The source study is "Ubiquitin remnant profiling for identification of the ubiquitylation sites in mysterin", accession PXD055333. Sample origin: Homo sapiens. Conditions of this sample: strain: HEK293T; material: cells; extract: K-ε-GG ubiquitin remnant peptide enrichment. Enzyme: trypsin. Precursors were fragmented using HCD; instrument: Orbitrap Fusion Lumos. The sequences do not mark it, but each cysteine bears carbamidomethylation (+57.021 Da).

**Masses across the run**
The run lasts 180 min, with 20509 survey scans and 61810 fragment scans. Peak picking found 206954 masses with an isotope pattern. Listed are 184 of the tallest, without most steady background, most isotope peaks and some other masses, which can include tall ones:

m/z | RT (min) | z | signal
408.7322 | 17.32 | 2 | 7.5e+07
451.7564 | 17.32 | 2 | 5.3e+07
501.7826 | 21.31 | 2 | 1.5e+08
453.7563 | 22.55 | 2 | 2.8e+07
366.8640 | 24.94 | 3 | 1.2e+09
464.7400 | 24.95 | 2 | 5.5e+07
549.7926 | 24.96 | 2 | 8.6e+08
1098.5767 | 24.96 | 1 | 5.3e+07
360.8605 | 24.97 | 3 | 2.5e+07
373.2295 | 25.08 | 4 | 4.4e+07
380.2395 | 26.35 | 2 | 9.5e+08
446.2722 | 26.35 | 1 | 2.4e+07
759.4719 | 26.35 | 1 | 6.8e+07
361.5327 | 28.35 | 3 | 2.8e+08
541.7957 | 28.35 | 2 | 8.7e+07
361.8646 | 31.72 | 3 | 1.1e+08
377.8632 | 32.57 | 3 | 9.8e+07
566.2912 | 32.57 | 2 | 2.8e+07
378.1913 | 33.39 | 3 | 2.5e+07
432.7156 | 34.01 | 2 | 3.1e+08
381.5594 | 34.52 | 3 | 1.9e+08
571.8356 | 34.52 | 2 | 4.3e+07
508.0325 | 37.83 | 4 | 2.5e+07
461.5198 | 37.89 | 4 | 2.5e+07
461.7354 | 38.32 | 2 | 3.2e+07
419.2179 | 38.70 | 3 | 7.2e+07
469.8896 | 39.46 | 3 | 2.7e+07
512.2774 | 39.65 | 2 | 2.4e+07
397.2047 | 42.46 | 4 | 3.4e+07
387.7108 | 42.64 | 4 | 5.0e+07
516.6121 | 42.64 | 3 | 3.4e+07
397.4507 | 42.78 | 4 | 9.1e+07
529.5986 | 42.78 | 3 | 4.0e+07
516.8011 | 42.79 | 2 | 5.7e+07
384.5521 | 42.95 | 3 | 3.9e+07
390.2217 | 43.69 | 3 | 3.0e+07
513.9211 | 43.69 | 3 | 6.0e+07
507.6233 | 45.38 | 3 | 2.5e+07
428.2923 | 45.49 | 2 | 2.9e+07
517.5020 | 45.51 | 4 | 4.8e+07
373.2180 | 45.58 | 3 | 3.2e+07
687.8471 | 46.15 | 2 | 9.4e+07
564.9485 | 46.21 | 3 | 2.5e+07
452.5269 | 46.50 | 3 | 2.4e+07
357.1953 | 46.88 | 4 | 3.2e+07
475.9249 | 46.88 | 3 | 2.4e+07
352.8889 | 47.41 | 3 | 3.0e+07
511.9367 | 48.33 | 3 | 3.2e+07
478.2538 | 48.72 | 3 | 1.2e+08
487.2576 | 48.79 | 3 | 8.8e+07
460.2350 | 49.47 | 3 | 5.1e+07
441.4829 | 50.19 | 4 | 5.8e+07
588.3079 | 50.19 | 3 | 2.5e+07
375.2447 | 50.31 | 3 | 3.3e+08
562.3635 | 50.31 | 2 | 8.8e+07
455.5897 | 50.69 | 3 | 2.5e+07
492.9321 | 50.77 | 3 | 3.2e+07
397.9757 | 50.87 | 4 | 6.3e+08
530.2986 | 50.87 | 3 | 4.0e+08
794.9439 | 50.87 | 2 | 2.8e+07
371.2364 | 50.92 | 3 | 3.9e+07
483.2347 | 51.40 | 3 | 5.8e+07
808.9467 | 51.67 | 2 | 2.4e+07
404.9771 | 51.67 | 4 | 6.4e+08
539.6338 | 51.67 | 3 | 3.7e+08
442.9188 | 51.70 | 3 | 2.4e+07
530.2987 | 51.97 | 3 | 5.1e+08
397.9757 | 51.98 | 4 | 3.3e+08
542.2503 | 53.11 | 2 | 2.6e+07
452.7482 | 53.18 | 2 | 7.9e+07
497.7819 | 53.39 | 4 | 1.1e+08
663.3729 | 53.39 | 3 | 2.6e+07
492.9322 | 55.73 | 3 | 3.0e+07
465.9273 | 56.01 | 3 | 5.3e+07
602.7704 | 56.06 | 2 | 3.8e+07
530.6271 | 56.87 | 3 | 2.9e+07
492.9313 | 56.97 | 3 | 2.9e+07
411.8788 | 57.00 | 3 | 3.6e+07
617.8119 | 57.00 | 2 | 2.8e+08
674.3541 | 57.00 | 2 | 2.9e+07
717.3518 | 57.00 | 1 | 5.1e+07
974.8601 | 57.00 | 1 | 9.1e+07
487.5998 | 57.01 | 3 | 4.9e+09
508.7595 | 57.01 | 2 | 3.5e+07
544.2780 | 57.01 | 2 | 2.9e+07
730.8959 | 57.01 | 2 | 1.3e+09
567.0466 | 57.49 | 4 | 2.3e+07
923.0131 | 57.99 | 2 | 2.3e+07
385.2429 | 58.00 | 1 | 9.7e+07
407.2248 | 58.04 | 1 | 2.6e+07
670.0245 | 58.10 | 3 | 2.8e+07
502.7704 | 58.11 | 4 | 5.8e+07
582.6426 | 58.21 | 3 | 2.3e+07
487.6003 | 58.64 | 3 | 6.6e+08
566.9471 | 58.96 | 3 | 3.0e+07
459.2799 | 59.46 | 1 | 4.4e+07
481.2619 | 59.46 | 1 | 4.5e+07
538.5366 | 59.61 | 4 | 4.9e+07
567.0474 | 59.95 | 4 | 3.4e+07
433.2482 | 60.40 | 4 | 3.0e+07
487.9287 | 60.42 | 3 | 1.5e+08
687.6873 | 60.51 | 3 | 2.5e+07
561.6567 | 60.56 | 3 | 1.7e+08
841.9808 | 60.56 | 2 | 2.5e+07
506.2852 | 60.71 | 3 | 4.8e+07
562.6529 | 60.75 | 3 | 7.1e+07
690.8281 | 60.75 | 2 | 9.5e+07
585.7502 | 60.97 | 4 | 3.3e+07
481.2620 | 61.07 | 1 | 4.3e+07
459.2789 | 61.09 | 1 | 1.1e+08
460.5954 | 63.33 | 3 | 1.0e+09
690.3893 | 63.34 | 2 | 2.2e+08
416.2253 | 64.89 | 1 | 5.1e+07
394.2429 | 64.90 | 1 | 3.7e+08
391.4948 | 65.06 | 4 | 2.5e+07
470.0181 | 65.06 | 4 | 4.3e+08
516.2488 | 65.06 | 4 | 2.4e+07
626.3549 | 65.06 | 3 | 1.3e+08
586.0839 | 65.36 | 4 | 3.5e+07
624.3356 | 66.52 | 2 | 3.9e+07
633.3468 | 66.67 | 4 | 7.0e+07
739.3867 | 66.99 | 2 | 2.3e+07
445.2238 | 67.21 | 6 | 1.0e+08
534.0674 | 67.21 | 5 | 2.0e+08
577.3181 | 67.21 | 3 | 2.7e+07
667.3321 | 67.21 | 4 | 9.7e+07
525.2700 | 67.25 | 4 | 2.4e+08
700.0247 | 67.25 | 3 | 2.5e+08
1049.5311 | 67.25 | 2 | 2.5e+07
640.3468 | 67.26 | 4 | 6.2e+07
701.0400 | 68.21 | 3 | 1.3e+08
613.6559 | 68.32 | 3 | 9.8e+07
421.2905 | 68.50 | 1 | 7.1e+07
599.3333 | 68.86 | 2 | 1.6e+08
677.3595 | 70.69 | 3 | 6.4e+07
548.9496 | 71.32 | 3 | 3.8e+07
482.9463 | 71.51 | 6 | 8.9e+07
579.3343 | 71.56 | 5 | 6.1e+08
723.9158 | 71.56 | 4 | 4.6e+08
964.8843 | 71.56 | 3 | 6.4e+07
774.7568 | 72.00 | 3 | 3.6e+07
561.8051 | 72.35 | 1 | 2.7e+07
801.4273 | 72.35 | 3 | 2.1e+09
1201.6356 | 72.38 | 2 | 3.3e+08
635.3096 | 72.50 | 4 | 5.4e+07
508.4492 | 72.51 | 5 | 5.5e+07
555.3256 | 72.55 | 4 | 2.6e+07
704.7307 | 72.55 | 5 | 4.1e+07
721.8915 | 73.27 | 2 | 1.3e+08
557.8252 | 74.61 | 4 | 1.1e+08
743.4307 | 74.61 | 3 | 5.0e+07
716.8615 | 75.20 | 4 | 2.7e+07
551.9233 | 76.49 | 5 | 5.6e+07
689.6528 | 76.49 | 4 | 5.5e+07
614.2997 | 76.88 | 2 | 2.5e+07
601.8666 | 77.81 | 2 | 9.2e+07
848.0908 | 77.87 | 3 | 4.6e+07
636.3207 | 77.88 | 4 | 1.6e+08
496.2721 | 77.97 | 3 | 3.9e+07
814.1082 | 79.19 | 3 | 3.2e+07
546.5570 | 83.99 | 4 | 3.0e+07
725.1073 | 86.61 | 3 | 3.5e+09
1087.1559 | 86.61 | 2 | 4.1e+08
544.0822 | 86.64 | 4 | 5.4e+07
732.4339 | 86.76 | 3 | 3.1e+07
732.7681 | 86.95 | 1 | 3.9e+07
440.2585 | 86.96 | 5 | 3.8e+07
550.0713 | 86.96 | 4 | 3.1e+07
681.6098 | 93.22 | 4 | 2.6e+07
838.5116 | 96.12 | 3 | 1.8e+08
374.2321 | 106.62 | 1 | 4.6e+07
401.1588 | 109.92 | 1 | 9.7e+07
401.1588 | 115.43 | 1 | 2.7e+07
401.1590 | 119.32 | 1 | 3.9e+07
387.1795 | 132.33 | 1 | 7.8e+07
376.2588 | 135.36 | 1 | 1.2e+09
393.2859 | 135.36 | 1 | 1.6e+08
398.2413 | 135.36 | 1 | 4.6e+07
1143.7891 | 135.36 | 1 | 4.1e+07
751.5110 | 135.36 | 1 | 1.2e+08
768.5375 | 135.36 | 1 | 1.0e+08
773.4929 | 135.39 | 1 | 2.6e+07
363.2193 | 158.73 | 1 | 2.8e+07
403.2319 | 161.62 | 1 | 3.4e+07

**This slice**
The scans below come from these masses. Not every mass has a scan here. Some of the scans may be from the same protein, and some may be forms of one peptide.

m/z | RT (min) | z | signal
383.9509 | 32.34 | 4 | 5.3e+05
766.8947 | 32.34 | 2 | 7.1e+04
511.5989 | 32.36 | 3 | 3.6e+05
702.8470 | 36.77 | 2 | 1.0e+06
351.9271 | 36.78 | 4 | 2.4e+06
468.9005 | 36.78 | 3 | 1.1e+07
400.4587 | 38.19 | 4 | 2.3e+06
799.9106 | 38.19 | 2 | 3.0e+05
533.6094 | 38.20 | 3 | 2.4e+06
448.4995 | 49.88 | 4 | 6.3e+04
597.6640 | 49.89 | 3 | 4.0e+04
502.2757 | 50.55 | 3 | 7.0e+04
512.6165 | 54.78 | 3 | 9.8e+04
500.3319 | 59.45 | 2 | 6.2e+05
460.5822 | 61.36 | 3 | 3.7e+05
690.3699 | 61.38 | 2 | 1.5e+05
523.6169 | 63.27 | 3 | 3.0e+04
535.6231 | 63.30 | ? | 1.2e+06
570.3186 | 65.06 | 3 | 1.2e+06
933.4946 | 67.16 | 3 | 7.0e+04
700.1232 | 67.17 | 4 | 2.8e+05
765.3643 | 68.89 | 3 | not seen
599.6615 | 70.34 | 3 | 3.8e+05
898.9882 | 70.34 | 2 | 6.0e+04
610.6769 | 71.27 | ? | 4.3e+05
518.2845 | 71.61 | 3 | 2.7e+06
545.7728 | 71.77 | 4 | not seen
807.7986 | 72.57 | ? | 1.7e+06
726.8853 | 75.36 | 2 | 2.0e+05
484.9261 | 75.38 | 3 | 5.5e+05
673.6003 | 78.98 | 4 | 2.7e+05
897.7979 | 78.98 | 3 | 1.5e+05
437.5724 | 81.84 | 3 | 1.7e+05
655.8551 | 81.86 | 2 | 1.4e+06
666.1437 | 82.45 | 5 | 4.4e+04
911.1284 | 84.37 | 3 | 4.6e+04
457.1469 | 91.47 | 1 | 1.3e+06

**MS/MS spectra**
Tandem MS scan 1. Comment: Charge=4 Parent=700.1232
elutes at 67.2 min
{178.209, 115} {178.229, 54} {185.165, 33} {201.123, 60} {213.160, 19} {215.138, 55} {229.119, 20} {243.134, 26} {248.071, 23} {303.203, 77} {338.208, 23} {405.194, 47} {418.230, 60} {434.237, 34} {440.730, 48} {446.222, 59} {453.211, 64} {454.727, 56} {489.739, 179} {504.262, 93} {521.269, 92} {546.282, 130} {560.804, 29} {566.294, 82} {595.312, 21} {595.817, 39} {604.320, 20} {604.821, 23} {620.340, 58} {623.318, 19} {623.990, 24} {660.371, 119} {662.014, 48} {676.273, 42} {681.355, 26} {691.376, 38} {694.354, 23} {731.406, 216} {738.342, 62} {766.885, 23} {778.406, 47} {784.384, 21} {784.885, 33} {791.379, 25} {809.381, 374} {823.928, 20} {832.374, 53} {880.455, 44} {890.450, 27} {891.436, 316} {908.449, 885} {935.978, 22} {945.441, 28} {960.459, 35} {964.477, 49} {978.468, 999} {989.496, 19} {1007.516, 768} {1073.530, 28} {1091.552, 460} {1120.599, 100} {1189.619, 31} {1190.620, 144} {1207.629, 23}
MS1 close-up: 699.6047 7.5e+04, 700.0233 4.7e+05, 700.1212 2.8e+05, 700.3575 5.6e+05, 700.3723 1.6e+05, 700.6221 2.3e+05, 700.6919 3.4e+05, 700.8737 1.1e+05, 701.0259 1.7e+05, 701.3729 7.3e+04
Peak identities:
434.24: y4+
521.27: y5+
620.34: y6+
691.38: y7+
778.41: y8+
964.48: y10+
1190.62: y12+
595.82: y12++
243.13: b2+
908.45: y18-NH3++
338.21: b3-H2O+
215.14: a2+
Best candidate: EILAGK[+114.0429]PAAQKSPSDLLDASAVSATSR
Certainty: about even
Could also be: EILAGKPAAQK[+114.0429]SPSDLLDASAVSATSR (less likely)
These differ only in where the modification sits.
From: Syntaxin-10 (STX10, O60499)

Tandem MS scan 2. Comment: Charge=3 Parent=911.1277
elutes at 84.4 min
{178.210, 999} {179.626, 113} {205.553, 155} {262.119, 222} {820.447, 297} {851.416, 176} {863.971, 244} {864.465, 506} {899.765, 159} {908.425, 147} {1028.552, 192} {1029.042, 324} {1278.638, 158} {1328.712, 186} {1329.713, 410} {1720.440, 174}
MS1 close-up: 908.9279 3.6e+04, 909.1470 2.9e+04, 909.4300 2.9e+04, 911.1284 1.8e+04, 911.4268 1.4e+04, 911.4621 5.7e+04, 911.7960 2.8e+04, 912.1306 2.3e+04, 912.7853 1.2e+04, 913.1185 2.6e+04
Peak identities:
1328.71: y10+
820.45: y13++
863.97: y14++
1028.55: y17++
262.12: b2+
Best candidate: FNGEDIDTISPTLGFNIK[+114.0429]TLEHR
Certainty: about even
From: ADP-ribosylation factor-like protein 2 (ARL2, P36404), if the peptide is right

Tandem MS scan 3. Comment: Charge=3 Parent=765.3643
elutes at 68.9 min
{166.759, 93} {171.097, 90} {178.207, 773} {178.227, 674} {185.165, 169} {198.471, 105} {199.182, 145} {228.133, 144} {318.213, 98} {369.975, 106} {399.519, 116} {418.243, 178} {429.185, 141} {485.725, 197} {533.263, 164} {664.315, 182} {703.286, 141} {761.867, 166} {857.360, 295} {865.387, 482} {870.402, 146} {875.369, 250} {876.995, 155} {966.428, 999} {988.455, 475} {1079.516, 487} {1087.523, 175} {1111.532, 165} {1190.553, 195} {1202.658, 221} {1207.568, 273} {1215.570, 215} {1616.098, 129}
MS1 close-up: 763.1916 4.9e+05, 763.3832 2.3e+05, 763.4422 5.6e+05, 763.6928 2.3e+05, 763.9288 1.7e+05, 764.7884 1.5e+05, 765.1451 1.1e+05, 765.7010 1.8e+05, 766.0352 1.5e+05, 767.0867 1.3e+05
Peak identities:
418.24: y4+
533.26: y5+
664.32: y6+
865.39: y8+
966.43: y9+
1079.52: y10+
1207.57: y11+
703.29: b5+
875.37: b7+
988.46: b8+
1087.52: b9+
1215.57: b10+
1190.55: y11-NH3+
857.36: b7-H2O+
429.19: b7-H2O++
485.73: b8-H2O++
228.13: int(VQ)
Best candidate: K[+114.0429]ACNDATLVQITSNMDSVGR
Certainty: almost certain
From: Guanine nucleotide-binding protein subunit beta-4 (GNB4, Q9HAV0)

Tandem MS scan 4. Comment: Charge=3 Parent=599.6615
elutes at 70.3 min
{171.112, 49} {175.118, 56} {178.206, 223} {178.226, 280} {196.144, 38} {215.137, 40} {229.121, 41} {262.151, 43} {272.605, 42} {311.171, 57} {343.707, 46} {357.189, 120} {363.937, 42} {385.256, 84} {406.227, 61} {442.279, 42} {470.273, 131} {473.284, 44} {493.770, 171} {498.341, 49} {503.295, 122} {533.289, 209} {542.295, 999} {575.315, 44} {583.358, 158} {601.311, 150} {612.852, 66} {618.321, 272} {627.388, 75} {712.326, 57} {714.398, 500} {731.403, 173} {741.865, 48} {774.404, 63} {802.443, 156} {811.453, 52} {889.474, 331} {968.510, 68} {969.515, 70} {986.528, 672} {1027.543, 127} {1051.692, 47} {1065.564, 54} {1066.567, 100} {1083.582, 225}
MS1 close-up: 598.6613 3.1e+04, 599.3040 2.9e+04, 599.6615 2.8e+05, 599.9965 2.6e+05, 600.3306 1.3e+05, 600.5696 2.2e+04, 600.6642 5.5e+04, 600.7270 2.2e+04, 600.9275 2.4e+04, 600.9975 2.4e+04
Peak identities:
175.12: y1+
262.15: y2+
503.30: y4+
618.32: y5+
731.40: y6+
802.44: y7+
889.47: y8+
986.53: y9+
493.77: y9++
1083.58: y10+
542.30: y10++
357.19: b3+
470.27: b4+
583.36: b5+
714.40: b6+
811.45: b7+
406.23: b7++
1066.57: b10+
968.51: y9-H2O+
1065.56: y10-H2O+
533.29: y10-H2O++
442.28: a4+
229.12: int(LD)
969.52: y9-H2O+ isotope
Best candidate: GGK[+114.0429]IIMPPSALDQLSR
Certainty: almost certain
From: Ubiquitin recognition factor in ER-associated degradation protein 1 (UFD1, Q92890)

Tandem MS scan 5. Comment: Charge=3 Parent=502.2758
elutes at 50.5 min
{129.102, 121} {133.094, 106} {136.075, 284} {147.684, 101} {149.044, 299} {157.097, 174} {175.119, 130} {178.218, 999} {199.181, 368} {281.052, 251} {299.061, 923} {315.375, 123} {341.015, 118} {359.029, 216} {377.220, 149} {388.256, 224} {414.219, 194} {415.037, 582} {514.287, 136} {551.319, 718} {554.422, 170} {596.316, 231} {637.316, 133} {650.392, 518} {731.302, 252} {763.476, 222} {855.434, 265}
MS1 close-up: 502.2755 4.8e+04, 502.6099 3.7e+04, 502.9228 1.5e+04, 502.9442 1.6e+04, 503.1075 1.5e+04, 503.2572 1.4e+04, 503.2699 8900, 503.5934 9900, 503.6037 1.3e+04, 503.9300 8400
Peak identities:
388.26: y4+
551.32: y5+
650.39: y6+
763.48: y7+
855.43: b8+
129.10: y1-H2O+
157.10: a2+
136.08: Y immonium
Best candidate: SPGNK[+114.0429]GSLVYAGIK
Certainty: highly likely
From: GATOR2 complex protein MIOS (MIOS, Q9NXC5)

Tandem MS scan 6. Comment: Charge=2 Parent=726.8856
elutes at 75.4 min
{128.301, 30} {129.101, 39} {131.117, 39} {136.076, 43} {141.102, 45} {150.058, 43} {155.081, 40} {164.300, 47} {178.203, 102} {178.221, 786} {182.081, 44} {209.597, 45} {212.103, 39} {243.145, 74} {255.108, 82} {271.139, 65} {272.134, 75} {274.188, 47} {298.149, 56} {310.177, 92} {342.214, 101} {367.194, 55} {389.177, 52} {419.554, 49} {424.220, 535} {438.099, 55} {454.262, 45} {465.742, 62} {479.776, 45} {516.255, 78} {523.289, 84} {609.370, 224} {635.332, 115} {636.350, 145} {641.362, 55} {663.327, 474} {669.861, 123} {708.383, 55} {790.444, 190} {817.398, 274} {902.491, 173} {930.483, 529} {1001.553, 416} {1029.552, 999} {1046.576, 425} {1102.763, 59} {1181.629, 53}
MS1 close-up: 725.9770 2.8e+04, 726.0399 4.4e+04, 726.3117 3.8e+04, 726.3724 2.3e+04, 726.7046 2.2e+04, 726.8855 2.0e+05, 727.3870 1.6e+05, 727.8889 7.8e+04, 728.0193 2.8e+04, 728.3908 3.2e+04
Peak identities:
182.08: y1+
424.22: y2+
523.29: y3+
790.44: y6+
1181.63: y9+
272.13: b2+
516.26: b4+
663.33: b5+
817.40: b7+
930.48: b8+
465.74: b8++
1029.55: b9+
636.35: b10++
255.11: b2-NH3+
635.33: a5+
902.49: a8+
1001.55: a9+
155.08: int(PG)
342.21: int(VK[+114.0429])
609.37: int(PGLVK[+114.0429])
136.08: Y immonium
Best candidate: DRPFFPGLVK[+114.0429]Y
Certainty: almost certain
From: Isoform 3 of Nucleoside diphosphate kinase B (NME2, P22392-2) (or a close relative)

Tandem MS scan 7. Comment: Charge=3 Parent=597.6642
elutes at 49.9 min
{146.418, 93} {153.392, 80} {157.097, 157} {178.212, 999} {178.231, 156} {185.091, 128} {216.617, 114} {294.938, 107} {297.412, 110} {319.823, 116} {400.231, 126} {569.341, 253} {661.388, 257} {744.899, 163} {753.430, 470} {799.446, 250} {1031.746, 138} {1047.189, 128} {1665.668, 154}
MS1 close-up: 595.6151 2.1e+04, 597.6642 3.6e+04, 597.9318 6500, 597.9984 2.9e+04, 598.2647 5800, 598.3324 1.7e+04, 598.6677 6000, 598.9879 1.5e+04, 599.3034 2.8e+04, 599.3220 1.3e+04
Peak identities:
799.45: y6+
400.23: y6++
569.34: y9++
661.39: y11++
753.43: y13++
157.10: b2+
185.09: int(PS)
Best candidate: GVEPSPSPIKPGDIK[+114.0429]R
Certainty: highly likely
From: Ubiquitin recognition factor in ER-associated degradation protein 1 (UFD1, Q92890)

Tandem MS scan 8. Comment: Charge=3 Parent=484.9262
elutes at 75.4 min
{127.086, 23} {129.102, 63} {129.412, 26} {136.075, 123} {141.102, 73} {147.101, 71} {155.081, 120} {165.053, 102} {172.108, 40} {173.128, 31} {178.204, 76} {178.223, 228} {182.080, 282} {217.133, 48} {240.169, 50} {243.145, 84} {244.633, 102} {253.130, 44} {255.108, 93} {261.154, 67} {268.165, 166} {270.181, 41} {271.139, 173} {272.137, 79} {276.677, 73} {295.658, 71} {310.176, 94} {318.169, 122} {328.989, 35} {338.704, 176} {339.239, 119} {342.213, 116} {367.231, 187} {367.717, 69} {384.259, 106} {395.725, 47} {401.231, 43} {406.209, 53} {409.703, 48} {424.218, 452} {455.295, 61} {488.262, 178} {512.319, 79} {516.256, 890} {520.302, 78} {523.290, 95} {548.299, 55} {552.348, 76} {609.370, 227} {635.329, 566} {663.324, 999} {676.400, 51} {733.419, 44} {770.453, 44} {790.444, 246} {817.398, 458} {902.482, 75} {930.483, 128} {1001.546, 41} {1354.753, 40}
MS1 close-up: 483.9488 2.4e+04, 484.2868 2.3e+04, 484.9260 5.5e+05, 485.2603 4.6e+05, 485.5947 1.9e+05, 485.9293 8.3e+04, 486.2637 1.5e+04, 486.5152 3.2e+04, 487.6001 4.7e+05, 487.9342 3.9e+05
The same neutral mass as scan 6, at another charge and at about the same time. Recurring here: scan 6's b4+, b5+, b7+, b8+, y1+, y2+, y3+ and y6+.
Peak identities:
182.08: y1+
424.22: y2+
523.29: y3+
790.44: y6+
395.73: y6++
272.14: b2+
516.26: b4+
663.32: b5+
817.40: b7+
930.48: b8+
406.21: y2-H2O+
310.18: y4-NH3++
255.11: b2-NH3+
488.26: a4+
635.33: a5+
902.48: a8+
127.09: int(PG-CO)
155.08: int(PG)
268.17: int(PGL)
270.18: int(GLV)
342.21: int(VK[+114.0429])
367.23: int(PGLV)
401.23: int(RPF)
455.30: int(LVK[+114.0429])
512.32: int(GLVK[+114.0429])
548.30: int(RPFF)
609.37: int(PGLVK[+114.0429])
136.08: Y immonium
Best candidate: DRPFFPGLVK[+114.0429]Y
Certainty: almost certain
From: Isoform 3 of Nucleoside diphosphate kinase B (NME2, P22392-2) (or a close relative)

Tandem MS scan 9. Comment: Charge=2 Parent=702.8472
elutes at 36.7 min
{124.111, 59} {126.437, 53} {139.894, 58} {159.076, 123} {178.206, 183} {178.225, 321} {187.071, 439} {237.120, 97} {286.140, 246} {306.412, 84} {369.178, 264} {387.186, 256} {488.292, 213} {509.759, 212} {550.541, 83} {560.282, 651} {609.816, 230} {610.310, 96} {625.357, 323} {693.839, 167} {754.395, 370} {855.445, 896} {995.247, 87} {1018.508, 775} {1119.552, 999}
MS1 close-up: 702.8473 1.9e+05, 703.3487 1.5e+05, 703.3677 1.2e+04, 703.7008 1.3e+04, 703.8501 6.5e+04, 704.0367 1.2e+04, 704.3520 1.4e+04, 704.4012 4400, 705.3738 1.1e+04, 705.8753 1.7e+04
Peak identities:
488.29: y3+
625.36: y4+
754.40: y5+
855.45: y6+
1018.51: y7+
509.76: y7++
1119.55: y8+
560.28: y8++
609.82: y9++
187.07: b2+
286.14: b3+
387.19: b4+
369.18: b4-H2O+
159.08: a2+
693.84: precursor-H2O++
Best candidate: DAVTYTEHAK[+114.0429]R
Certainty: almost certain
From: Histone H4 (H4C1, P62805)

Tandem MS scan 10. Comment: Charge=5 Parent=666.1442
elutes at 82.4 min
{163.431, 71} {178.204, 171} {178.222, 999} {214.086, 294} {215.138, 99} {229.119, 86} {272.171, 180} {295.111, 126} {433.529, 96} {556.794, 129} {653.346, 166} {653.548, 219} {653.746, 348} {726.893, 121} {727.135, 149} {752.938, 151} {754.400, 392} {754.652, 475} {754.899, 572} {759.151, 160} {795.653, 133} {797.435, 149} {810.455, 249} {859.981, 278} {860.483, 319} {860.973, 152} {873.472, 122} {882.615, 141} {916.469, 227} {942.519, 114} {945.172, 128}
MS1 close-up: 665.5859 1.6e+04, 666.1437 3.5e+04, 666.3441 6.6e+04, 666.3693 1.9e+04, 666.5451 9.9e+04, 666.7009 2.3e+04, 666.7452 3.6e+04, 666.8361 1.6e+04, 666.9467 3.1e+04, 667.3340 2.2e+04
Peak identities:
752.94: y12++
810.46: y13++
859.98: y14++
945.17: y23+++
295.11: b2+
653.35: precursor-CH4SO^5
653.55: precursor-CH4SO^5 isotope
653.75: precursor-CH4SO^5 2nd isotope
860.48: y14++ isotope
Best candidate: FM[+15.9949]QASEDLLKEHYVDLK[+114.0429]DRPFFAGLVK
Certainty: less likely
Could also be: FM[+15.9949]QASEDLLKEHYVDLKDRPFFAGLVK[+114.0429] (less likely)
These differ only in where the modification sits.
From: Isoform 3 of Nucleoside diphosphate kinase B (NME2, P22392-2) (or a close relative), if the peptide is right

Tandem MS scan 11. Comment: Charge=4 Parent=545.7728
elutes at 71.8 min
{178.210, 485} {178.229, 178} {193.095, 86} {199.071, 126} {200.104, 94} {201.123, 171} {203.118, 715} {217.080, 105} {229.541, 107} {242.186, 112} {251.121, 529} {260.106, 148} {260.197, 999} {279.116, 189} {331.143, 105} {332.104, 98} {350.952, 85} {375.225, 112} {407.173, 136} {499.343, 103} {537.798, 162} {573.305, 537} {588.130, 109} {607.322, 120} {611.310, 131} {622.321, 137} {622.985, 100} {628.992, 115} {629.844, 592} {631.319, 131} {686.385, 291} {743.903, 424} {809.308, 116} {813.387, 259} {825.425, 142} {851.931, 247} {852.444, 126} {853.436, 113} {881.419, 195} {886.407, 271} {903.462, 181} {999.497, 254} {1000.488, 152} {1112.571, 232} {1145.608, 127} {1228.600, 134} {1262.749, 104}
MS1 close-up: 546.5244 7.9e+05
Peak identities:
260.20: y2+
375.23: y3+
903.46: y7+
1145.61: y8+
573.31: y8++
629.84: y9++
686.39: y10++
743.90: y11++
851.93: y13++
279.12: b2+
407.17: b3+
809.31: b7+
242.19: y2-H2O+
251.12: a2+
199.07: int(SE-H2O)
200.10: int(QA)
217.08: int(SE)
260.11: int(MQ)
331.14: int(MQA)
Best candidate: FMQASEDLLK[+114.0429]EHYVDLK
Certainty: almost certain
From: Isoform 3 of Nucleoside diphosphate kinase B (NME2, P22392-2) (or a close relative)

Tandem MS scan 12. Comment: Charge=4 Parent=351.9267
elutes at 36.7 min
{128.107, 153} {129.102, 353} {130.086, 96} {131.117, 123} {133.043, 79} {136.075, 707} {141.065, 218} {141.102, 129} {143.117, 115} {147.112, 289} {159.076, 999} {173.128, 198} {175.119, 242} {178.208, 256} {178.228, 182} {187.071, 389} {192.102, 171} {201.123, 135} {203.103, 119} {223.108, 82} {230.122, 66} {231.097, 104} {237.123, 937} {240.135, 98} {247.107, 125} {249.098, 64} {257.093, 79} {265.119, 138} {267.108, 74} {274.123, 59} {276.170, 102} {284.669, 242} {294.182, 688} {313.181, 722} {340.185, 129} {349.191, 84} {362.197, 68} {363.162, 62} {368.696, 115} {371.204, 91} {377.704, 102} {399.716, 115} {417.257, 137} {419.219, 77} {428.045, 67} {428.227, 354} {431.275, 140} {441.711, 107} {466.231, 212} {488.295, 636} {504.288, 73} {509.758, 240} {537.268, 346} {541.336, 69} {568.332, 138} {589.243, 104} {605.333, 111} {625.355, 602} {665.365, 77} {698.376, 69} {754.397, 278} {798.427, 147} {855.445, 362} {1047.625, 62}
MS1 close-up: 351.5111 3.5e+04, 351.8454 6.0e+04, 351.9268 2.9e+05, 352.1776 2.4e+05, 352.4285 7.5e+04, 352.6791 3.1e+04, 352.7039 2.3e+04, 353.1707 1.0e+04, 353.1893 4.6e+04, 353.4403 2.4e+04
The same neutral mass as scan 9, at another charge and at about the same time. Recurring here: scan 9's b2+, y3+, y4+, y5+, y6+ and y7++.
Peak identities:
175.12: y1+
417.26: y2+
488.30: y3+
625.36: y4+
313.18: y4++
754.40: y5+
377.70: y5++
855.45: y6+
428.23: y6++
509.76: y7++
187.07: b2+
368.70: y5-H2O++
419.22: y6-H2O++
159.08: a2+
173.13: int(VT-CO)
201.12: int(VT)
203.10: int(TE-CO)
231.10: int(TE)
237.12: int(TY-CO)
247.11: int(TY-H2O)
249.10: int(EH-H2O)
265.12: int(TY)
267.11: int(EH)
136.08: Y immonium
Best candidate: DAVTYTEHAK[+114.0429]R
Certainty: almost certain
From: Histone H4 (H4C1, P62805)

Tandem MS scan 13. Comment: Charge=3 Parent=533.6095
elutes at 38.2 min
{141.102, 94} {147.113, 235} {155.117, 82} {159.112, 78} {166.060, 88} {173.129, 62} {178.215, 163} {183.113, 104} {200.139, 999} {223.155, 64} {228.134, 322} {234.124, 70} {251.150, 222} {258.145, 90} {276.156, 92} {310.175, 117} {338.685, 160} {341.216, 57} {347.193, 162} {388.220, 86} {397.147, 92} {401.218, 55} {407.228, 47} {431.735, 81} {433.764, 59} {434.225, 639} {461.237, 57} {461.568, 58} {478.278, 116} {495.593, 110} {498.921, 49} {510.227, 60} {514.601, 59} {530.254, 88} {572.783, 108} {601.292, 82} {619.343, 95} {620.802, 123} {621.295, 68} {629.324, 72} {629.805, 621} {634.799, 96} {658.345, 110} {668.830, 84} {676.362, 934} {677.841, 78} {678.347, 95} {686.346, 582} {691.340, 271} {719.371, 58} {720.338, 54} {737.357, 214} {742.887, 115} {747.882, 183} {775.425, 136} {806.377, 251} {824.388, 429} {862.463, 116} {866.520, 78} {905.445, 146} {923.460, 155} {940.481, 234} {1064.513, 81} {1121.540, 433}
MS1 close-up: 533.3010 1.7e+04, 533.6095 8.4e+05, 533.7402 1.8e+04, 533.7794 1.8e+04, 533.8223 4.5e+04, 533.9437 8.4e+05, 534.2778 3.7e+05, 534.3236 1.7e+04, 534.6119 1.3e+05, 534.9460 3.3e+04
Peak identities:
147.11: y1+
276.16: y2+
347.19: y3+
434.23: y4+
676.36: y5+
338.69: y5++
775.43: y6+
388.22: y6++
862.46: y7+
431.74: y7++
1064.51: y9+
1121.54: y10+
629.81: y11++
686.35: y12++
742.89: y13++
495.59: y13+++
228.13: b2+
341.22: b3+
478.28: b4+
737.36: b7+
824.39: b8+
923.46: b9+
258.15: y2-H2O+
658.35: y5-H2O+
620.80: y11-H2O++
621.30: y11-NH3++
677.84: y12-NH3++
720.34: b7-NH3+
806.38: b8-H2O+
905.45: b9-H2O+
200.14: a2+
223.16: int(IH-CO)
251.15: int(IH)
397.15: int(HGSD)
401.22: int(K[+114.0429]SA)
530.25: int(K[+114.0429]SAE)
678.35: y12-NH3++ isotope
Best candidate: NIIHGSDSVK[+114.0429]SAEK
Certainty: almost certain
From: Isoform 3 of Nucleoside diphosphate kinase B (NME2, P22392-2) (or a close relative)

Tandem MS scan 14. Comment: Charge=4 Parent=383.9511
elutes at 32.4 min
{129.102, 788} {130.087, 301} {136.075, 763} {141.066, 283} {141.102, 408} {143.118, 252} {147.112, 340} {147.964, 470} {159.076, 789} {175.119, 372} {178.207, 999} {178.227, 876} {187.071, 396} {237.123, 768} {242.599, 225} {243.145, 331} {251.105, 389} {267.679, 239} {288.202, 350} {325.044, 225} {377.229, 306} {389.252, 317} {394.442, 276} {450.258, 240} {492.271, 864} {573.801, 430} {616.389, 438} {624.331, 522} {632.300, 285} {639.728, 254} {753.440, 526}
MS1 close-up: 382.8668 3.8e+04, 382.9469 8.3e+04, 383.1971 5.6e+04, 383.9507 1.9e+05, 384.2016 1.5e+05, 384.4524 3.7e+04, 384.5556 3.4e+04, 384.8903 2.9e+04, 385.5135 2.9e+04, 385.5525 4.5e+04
Compared with scan 9, the neutral mass is about 128.10 Da heavier. The peaks in common include that scan's b2+. Shifted by that mass, divided by the ion's charge: that scan's y3+ to 616.39 (y4+ here), y4+ to 753.44 (y5+ here), y7++ to 573.80 (y8++ here), y8++ to 624.33 (y9++ here).
Peak identities:
147.11: y1+
616.39: y4+
753.44: y5+
377.23: y5++
492.27: y7++
573.80: y8++
624.33: y9++
187.07: b2+
129.10: y1-H2O+
130.09: y1-NH3+
159.08: a2+
136.08: Y immonium
Best candidate: DAVTYTEHAK[+114.0429]RK
Certainty: almost certain
From: Histone H4 (H4C1, P62805)

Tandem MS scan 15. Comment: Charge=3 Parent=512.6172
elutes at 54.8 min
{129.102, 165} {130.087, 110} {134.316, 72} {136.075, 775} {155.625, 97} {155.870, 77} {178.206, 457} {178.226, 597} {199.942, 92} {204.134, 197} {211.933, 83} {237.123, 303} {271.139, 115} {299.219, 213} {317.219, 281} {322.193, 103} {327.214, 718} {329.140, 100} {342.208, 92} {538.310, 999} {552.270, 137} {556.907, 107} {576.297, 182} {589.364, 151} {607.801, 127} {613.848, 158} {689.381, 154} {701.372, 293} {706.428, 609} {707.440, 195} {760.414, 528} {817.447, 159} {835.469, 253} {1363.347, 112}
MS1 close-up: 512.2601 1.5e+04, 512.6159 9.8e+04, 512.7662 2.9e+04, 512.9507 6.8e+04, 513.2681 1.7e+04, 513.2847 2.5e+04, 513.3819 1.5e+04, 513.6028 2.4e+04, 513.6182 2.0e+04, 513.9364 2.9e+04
Peak identities:
204.13: y2+
317.22: y3+
706.43: y5+
835.47: y6+
327.21: b3+
538.31: b5+
701.37: b6+
129.10: y1-H2O+
130.09: y1-NH3+
299.22: a3+
136.08: Y immonium
Best candidate: RGIPNYEFK[+114.0429]LGK
Certainty: almost certain
From: Ubiquitin recognition factor in ER-associated degradation protein 1 (UFD1, Q92890)

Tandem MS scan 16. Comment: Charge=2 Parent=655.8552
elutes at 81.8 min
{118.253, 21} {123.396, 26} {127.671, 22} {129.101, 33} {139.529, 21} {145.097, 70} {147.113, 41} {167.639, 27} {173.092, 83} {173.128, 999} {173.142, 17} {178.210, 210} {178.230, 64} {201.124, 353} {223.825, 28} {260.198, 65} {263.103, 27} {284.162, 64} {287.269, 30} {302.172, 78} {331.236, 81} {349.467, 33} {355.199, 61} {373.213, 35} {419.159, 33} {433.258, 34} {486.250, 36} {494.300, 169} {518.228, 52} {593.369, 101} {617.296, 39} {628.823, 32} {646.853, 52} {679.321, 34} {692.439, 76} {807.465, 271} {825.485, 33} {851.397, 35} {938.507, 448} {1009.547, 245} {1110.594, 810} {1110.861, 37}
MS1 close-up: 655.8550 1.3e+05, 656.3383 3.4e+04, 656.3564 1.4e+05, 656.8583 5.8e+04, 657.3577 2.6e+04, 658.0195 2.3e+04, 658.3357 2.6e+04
Peak identities:
147.11: y1+
260.20: y2+
331.24: y3+
494.30: y4+
593.37: y5+
692.44: y6+
807.47: y7+
938.51: y8+
1009.55: y9+
1110.59: y10+
201.12: b2+
302.17: b3+
373.21: b4+
129.10: y1-H2O+
284.16: b3-H2O+
355.20: b4-H2O+
173.13: a2+
646.85: precursor-H2O++
145.10: int(TA-CO)
173.09: int(TA)
419.16: int(TAMD)
Best candidate: TVTAMDVVYALK
Certainty: almost certain
From: Histone H4 (H4C1, P62805)

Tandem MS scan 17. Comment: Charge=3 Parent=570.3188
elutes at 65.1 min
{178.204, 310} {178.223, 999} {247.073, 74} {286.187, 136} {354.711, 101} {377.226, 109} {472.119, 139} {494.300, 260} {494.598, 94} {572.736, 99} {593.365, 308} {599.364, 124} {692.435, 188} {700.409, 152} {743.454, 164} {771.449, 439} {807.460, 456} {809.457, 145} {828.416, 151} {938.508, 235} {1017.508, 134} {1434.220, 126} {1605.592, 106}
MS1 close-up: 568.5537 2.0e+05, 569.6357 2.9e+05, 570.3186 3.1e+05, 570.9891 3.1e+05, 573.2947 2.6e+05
Against scan 16, this peptide measures about 398.24 Da heavier. Shared peaks include scan 16's y4+, y5+, y6+, y7+ and y8+. Moved by the same mass: that scan's b2+ to 599.36 (b4+ here), b3+ to 700.41 (b5+ here), b4+ to 771.45 (b6+ here).
Peak identities:
494.30: y4+
593.37: y5+
692.44: y6+
807.46: y7+
938.51: y8+
599.36: b4+
700.41: b5+
771.45: b6+
1017.51: b8+
377.23: b6-H2O++
743.45: a6+
247.07: int(MD)
Best candidate: RK[+114.0429]TVTAMDVVYALK
Certainty: almost certain
From: Histone H4 (H4C1, P62805)

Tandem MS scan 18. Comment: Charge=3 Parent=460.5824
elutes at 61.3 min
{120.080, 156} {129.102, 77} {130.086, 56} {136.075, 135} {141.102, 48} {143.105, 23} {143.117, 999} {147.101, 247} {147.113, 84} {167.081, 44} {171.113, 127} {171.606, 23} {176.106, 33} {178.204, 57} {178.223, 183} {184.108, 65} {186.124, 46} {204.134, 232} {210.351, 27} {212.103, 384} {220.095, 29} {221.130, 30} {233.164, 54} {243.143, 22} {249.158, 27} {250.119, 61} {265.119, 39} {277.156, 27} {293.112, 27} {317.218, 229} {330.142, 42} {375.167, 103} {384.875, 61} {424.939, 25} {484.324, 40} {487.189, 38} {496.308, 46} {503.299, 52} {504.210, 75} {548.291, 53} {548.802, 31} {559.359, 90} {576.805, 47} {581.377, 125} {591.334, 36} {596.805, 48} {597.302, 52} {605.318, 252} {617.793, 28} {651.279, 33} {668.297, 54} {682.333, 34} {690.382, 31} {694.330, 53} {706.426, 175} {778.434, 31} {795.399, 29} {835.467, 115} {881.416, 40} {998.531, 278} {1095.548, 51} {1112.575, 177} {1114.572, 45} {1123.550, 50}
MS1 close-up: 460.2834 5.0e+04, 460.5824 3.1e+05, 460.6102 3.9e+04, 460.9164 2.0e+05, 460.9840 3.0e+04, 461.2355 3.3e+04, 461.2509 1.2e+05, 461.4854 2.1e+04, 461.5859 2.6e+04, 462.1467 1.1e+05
Relative to scan 15, this peptide measures about 156.10 Da lighter. Shared peaks include scan 15's y2+, y3+, y5+ and y6+. Shifted by that mass: scan 15's b3+ to 171.11 (b2+ here).
Peak identities:
147.11: y1+
204.13: y2+
317.22: y3+
559.36: y4+
706.43: y5+
835.47: y6+
998.53: y7+
1112.58: y8+
605.32: y9++
171.11: b2+
129.10: y1-H2O+
130.09: y1-NH3+
186.12: y2-H2O+
1095.55: y8-NH3+
596.81: y9-NH3++
143.12: a2+
184.11: int(PN-CO)
212.10: int(PN)
265.12: int(YE-CO)
293.11: int(YE)
375.17: int(PNY)
503.30: int(FK[+114.0429]L)
504.21: int(PNYE)
651.28: int(PNYEF)
120.08: F immonium
136.08: Y immonium
597.30: y9-NH3++ isotope
Best candidate: GIPNYEFK[+114.0429]LGK
Certainty: almost certain
From: Ubiquitin recognition factor in ER-associated degradation protein 1 (UFD1, Q92890)

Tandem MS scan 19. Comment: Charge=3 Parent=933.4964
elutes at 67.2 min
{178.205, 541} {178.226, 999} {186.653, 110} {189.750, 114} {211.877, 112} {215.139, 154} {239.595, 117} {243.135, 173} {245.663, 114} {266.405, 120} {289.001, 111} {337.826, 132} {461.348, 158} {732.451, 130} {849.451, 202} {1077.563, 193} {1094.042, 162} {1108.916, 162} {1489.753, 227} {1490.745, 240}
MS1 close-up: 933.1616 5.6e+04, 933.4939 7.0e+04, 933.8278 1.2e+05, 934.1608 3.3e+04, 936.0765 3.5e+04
Peak identities:
849.45: y9+
1077.56: y11+
1489.75: y15+
243.14: b2+
215.14: a2+
1490.75: y15+ isotope
Best candidate: EILAGKPAAQK[+114.0429]SPSDLLDASAVSATSR at M+1
Certainty: about even
Could also be: EILAGK[+114.0429]PAAQKSPSDLLDASAVSATSR at M+1 (less likely)
These differ only in where the modification sits.
From: Syntaxin-10 (STX10, O60499), if the peptide is right

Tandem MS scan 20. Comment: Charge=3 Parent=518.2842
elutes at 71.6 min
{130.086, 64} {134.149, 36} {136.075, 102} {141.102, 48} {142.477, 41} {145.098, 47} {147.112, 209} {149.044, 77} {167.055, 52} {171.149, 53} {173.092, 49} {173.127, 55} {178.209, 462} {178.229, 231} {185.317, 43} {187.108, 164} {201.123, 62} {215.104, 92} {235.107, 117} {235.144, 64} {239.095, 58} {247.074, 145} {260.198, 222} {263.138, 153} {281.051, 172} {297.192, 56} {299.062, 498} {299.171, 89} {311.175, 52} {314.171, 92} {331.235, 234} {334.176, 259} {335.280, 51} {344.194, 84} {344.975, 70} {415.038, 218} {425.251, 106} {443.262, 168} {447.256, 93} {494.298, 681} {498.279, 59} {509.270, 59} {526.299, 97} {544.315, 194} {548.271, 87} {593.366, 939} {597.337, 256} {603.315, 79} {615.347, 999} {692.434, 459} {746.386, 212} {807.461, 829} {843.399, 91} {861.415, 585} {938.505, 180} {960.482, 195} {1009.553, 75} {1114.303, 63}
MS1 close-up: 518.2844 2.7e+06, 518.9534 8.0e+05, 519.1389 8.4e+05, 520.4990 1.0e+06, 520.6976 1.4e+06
Against scan 17, the neutral mass is about 156.10 Da lighter. Recurring here: scan 17's y4+, y5+, y6+, y7+ and y8+. Shifted by that mass: scan 17's b4+ to 443.26 (b3+ here), b5+ to 544.32 (b4+ here), b6+ to 615.35 (b5+ here), b8+ to 861.42 (b7+ here).
Peak identities:
147.11: y1+
260.20: y2+
331.24: y3+
494.30: y4+
593.37: y5+
297.19: y5++
692.43: y6+
807.46: y7+
938.51: y8+
344.19: b2+
443.26: b3+
544.32: b4+
615.35: b5+
746.39: b6+
861.42: b7+
960.48: b8+
130.09: y1-NH3+
425.25: b3-H2O+
526.30: b4-H2O+
597.34: b5-H2O+
299.17: b5-H2O++
843.40: b7-H2O+
145.10: int(TA-CO)
173.09: int(TA)
173.13: int(TV-CO)
187.11: int(DV-CO)
201.12: int(TV)
215.10: int(DV)
235.11: int(YA)
235.14: int(VY-CO)
247.07: int(MD)
263.14: int(VY)
314.17: int(DVV)
334.18: int(VYA)
136.08: Y immonium
Best candidate: K[+114.0429]TVTAMDVVYALK
Certainty: almost certain
From: Histone H4 (H4C1, P62805)

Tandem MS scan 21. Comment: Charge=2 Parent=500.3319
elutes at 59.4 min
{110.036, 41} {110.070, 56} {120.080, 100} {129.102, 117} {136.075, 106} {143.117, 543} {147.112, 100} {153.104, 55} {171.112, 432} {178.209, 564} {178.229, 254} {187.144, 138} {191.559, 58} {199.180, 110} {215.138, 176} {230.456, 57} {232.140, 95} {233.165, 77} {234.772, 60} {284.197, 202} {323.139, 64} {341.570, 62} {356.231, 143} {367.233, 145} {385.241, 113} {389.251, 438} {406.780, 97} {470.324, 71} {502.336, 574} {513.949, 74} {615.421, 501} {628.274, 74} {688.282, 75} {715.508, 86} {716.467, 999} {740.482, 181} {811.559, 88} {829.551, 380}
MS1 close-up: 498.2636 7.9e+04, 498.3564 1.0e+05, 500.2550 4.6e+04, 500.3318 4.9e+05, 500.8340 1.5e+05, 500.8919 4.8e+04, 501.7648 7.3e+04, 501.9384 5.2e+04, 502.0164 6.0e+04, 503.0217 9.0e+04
Peak identities:
147.11: y1+
389.25: y2+
502.34: y3+
615.42: y4+
716.47: y5+
829.55: y6+
171.11: b2+
284.20: b3+
385.24: b4+
129.10: y1-H2O+
153.10: b2-H2O+
367.23: b4-H2O+
143.12: a2+
187.14: int(LT-CO)
215.14: int(LT)
356.23: int(LK[+114.0429])
Best candidate: GLLTILK[+114.0429]K
Certainty: highly likely
From: ADP-ribosylation factor-like protein 2 (ARL2, P36404)

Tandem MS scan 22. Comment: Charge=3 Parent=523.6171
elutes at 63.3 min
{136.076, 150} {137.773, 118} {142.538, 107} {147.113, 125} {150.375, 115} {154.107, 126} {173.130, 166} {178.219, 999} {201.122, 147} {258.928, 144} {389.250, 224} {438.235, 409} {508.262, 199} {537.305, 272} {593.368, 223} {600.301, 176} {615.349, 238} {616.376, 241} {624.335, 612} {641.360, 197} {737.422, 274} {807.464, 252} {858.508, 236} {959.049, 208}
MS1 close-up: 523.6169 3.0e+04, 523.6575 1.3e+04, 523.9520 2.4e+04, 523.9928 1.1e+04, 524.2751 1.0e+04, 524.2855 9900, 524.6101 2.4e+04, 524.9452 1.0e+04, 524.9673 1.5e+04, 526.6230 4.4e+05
Against scan 20, the neutral mass is about 16.00 Da heavier. The peaks in common include that scan's b5+, y1+, y5+ and y7+.
Peak identities:
147.11: y1+
593.37: y5+
807.46: y7+
615.35: b5+
136.08: Y immonium
Best candidate: K[+114.0429]TVTAM[+15.9949]DVVYALK
Certainty: highly likely
From: Histone H4 (H4C1, P62805)

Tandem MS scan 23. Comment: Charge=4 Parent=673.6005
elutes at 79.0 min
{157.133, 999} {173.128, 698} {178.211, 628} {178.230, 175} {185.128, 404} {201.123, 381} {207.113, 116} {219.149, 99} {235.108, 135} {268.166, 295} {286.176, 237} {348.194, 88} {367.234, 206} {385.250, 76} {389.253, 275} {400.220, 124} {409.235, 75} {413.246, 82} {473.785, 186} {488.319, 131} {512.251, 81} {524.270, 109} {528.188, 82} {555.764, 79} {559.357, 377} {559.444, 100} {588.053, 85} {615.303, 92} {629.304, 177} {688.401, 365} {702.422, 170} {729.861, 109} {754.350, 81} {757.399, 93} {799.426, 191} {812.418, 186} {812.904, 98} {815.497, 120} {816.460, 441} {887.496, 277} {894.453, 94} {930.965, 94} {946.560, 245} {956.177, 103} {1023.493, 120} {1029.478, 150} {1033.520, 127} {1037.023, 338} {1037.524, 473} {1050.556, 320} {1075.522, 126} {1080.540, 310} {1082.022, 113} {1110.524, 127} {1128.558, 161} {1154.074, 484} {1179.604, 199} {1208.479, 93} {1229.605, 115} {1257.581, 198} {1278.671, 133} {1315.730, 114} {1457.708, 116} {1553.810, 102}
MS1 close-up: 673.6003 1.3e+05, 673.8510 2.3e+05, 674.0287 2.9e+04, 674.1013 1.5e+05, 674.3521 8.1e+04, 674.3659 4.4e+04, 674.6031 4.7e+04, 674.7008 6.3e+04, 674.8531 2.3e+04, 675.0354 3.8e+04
Peak identities:
389.25: y2+
488.32: y3+
559.36: y4+
688.40: y5+
816.46: y6+
887.50: y7+
1050.56: y8+
1179.60: y9+
1278.67: y10+
1553.81: y12+
1037.02: y17++
1080.54: y18++
1154.07: y19++
185.13: b2+
286.18: b3+
385.25: b4+
799.43: y6-NH3+
400.22: y6-NH3++
268.17: b3-H2O+
367.23: b4-H2O+
812.42: b15-H2O++
812.90: b15-NH3++
157.13: a2+
173.13: int(TV-CO)
201.12: int(TV)
207.11: int(FS-CO)
235.11: int(FS)
348.19: int(TVF)
1037.52: y17++ isotope
Best candidate: AITVFSPDGHLFQVEYAQEAVK[+114.0429]K
Certainty: almost certain
From: Proteasome subunit alpha type-7 (PSMA7, O14818) (or a close relative)

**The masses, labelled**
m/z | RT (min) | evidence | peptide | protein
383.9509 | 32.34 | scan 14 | DAVTYTEHAK[+114.0429]RK | H4C1
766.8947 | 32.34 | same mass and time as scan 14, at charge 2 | DAVTYTEHAK[+114.0429]RK | H4C1
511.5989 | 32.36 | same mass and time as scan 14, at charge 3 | DAVTYTEHAK[+114.0429]RK | H4C1
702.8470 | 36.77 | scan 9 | DAVTYTEHAK[+114.0429]R | H4C1
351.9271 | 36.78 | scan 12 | DAVTYTEHAK[+114.0429]R | H4C1
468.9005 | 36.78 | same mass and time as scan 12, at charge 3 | DAVTYTEHAK[+114.0429]R | H4C1
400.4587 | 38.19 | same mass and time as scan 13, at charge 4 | NIIHGSDSVK[+114.0429]SAEK | NME2 (or a close relative)
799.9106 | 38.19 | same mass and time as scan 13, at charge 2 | NIIHGSDSVK[+114.0429]SAEK | NME2 (or a close relative)
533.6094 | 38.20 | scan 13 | NIIHGSDSVK[+114.0429]SAEK | NME2 (or a close relative)
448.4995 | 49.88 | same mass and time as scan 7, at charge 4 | GVEPSPSPIKPGDIK[+114.0429]R | UFD1
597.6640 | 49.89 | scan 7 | GVEPSPSPIKPGDIK[+114.0429]R | UFD1
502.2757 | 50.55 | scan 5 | SPGNK[+114.0429]GSLVYAGIK | MIOS
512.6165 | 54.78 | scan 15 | RGIPNYEFK[+114.0429]LGK | UFD1
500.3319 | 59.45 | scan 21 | GLLTILK[+114.0429]K | ARL2
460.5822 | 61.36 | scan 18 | GIPNYEFK[+114.0429]LGK | UFD1
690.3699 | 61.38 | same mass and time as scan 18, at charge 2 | GIPNYEFK[+114.0429]LGK | UFD1
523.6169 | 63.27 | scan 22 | K[+114.0429]TVTAM[+15.9949]DVVYALK | H4C1
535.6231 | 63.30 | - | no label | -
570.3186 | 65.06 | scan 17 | RK[+114.0429]TVTAMDVVYALK | H4C1
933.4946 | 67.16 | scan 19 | EILAGKPAAQK[+114.0429]SPSDLLDASAVSATSR at M+1 (only a guess) | STX10, if the peptide is right
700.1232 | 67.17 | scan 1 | EILAGK[+114.0429]PAAQKSPSDLLDASAVSATSR (site uncertain) | STX10
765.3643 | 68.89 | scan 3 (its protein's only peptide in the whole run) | K[+114.0429]ACNDATLVQITSNMDSVGR | GNB4 (rests on one peptide)
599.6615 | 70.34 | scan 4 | GGK[+114.0429]IIMPPSALDQLSR | UFD1
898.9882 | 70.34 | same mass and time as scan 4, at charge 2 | GGK[+114.0429]IIMPPSALDQLSR | UFD1
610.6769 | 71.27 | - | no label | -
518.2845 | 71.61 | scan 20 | K[+114.0429]TVTAMDVVYALK | H4C1
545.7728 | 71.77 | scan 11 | FMQASEDLLK[+114.0429]EHYVDLK | NME2 (or a close relative)
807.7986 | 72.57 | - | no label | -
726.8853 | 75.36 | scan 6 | DRPFFPGLVK[+114.0429]Y | NME2 (or a close relative)
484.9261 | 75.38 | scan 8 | DRPFFPGLVK[+114.0429]Y | NME2 (or a close relative)
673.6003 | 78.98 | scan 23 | AITVFSPDGHLFQVEYAQEAVK[+114.0429]K | PSMA7 (or a close relative)
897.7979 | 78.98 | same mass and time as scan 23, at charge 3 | AITVFSPDGHLFQVEYAQEAVK[+114.0429]K | PSMA7 (or a close relative)
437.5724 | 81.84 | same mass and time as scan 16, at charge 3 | TVTAMDVVYALK | H4C1
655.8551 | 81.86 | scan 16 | TVTAMDVVYALK | H4C1
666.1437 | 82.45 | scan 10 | FM[+15.9949]QASEDLLKEHYVDLK[+114.0429]DRPFFAGLVK (only a guess) | NME2 (or a close relative), if the peptide is right
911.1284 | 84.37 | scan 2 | FNGEDIDTISPTLGFNIK[+114.0429]TLEHR (uncertain) | ARL2, if the peptide is right
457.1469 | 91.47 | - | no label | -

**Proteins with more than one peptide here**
- Scans 4, 7, 15 and 18: 4 peptides of Ubiquitin recognition factor in ER-associated degradation protein 1 (UFD1, Q92890). These scans cover residues 43-58 and 241-267 of its 307 residues.
- Scans 6, 8, 11 and 13: 3 peptides of Isoform 3 of Nucleoside diphosphate kinase B (NME2, P22392-2). These scans cover residues 40-56, 172-182 and 230-243 of its 267 residues. Each could also come from a close relative. Scan 10 may belong here too.
- Scans 9, 12, 14, 16, 17, 20 and 22: 5 peptides of Histone H4 (H4C1, P62805). These scans cover residues 69-92 of its 103 residues.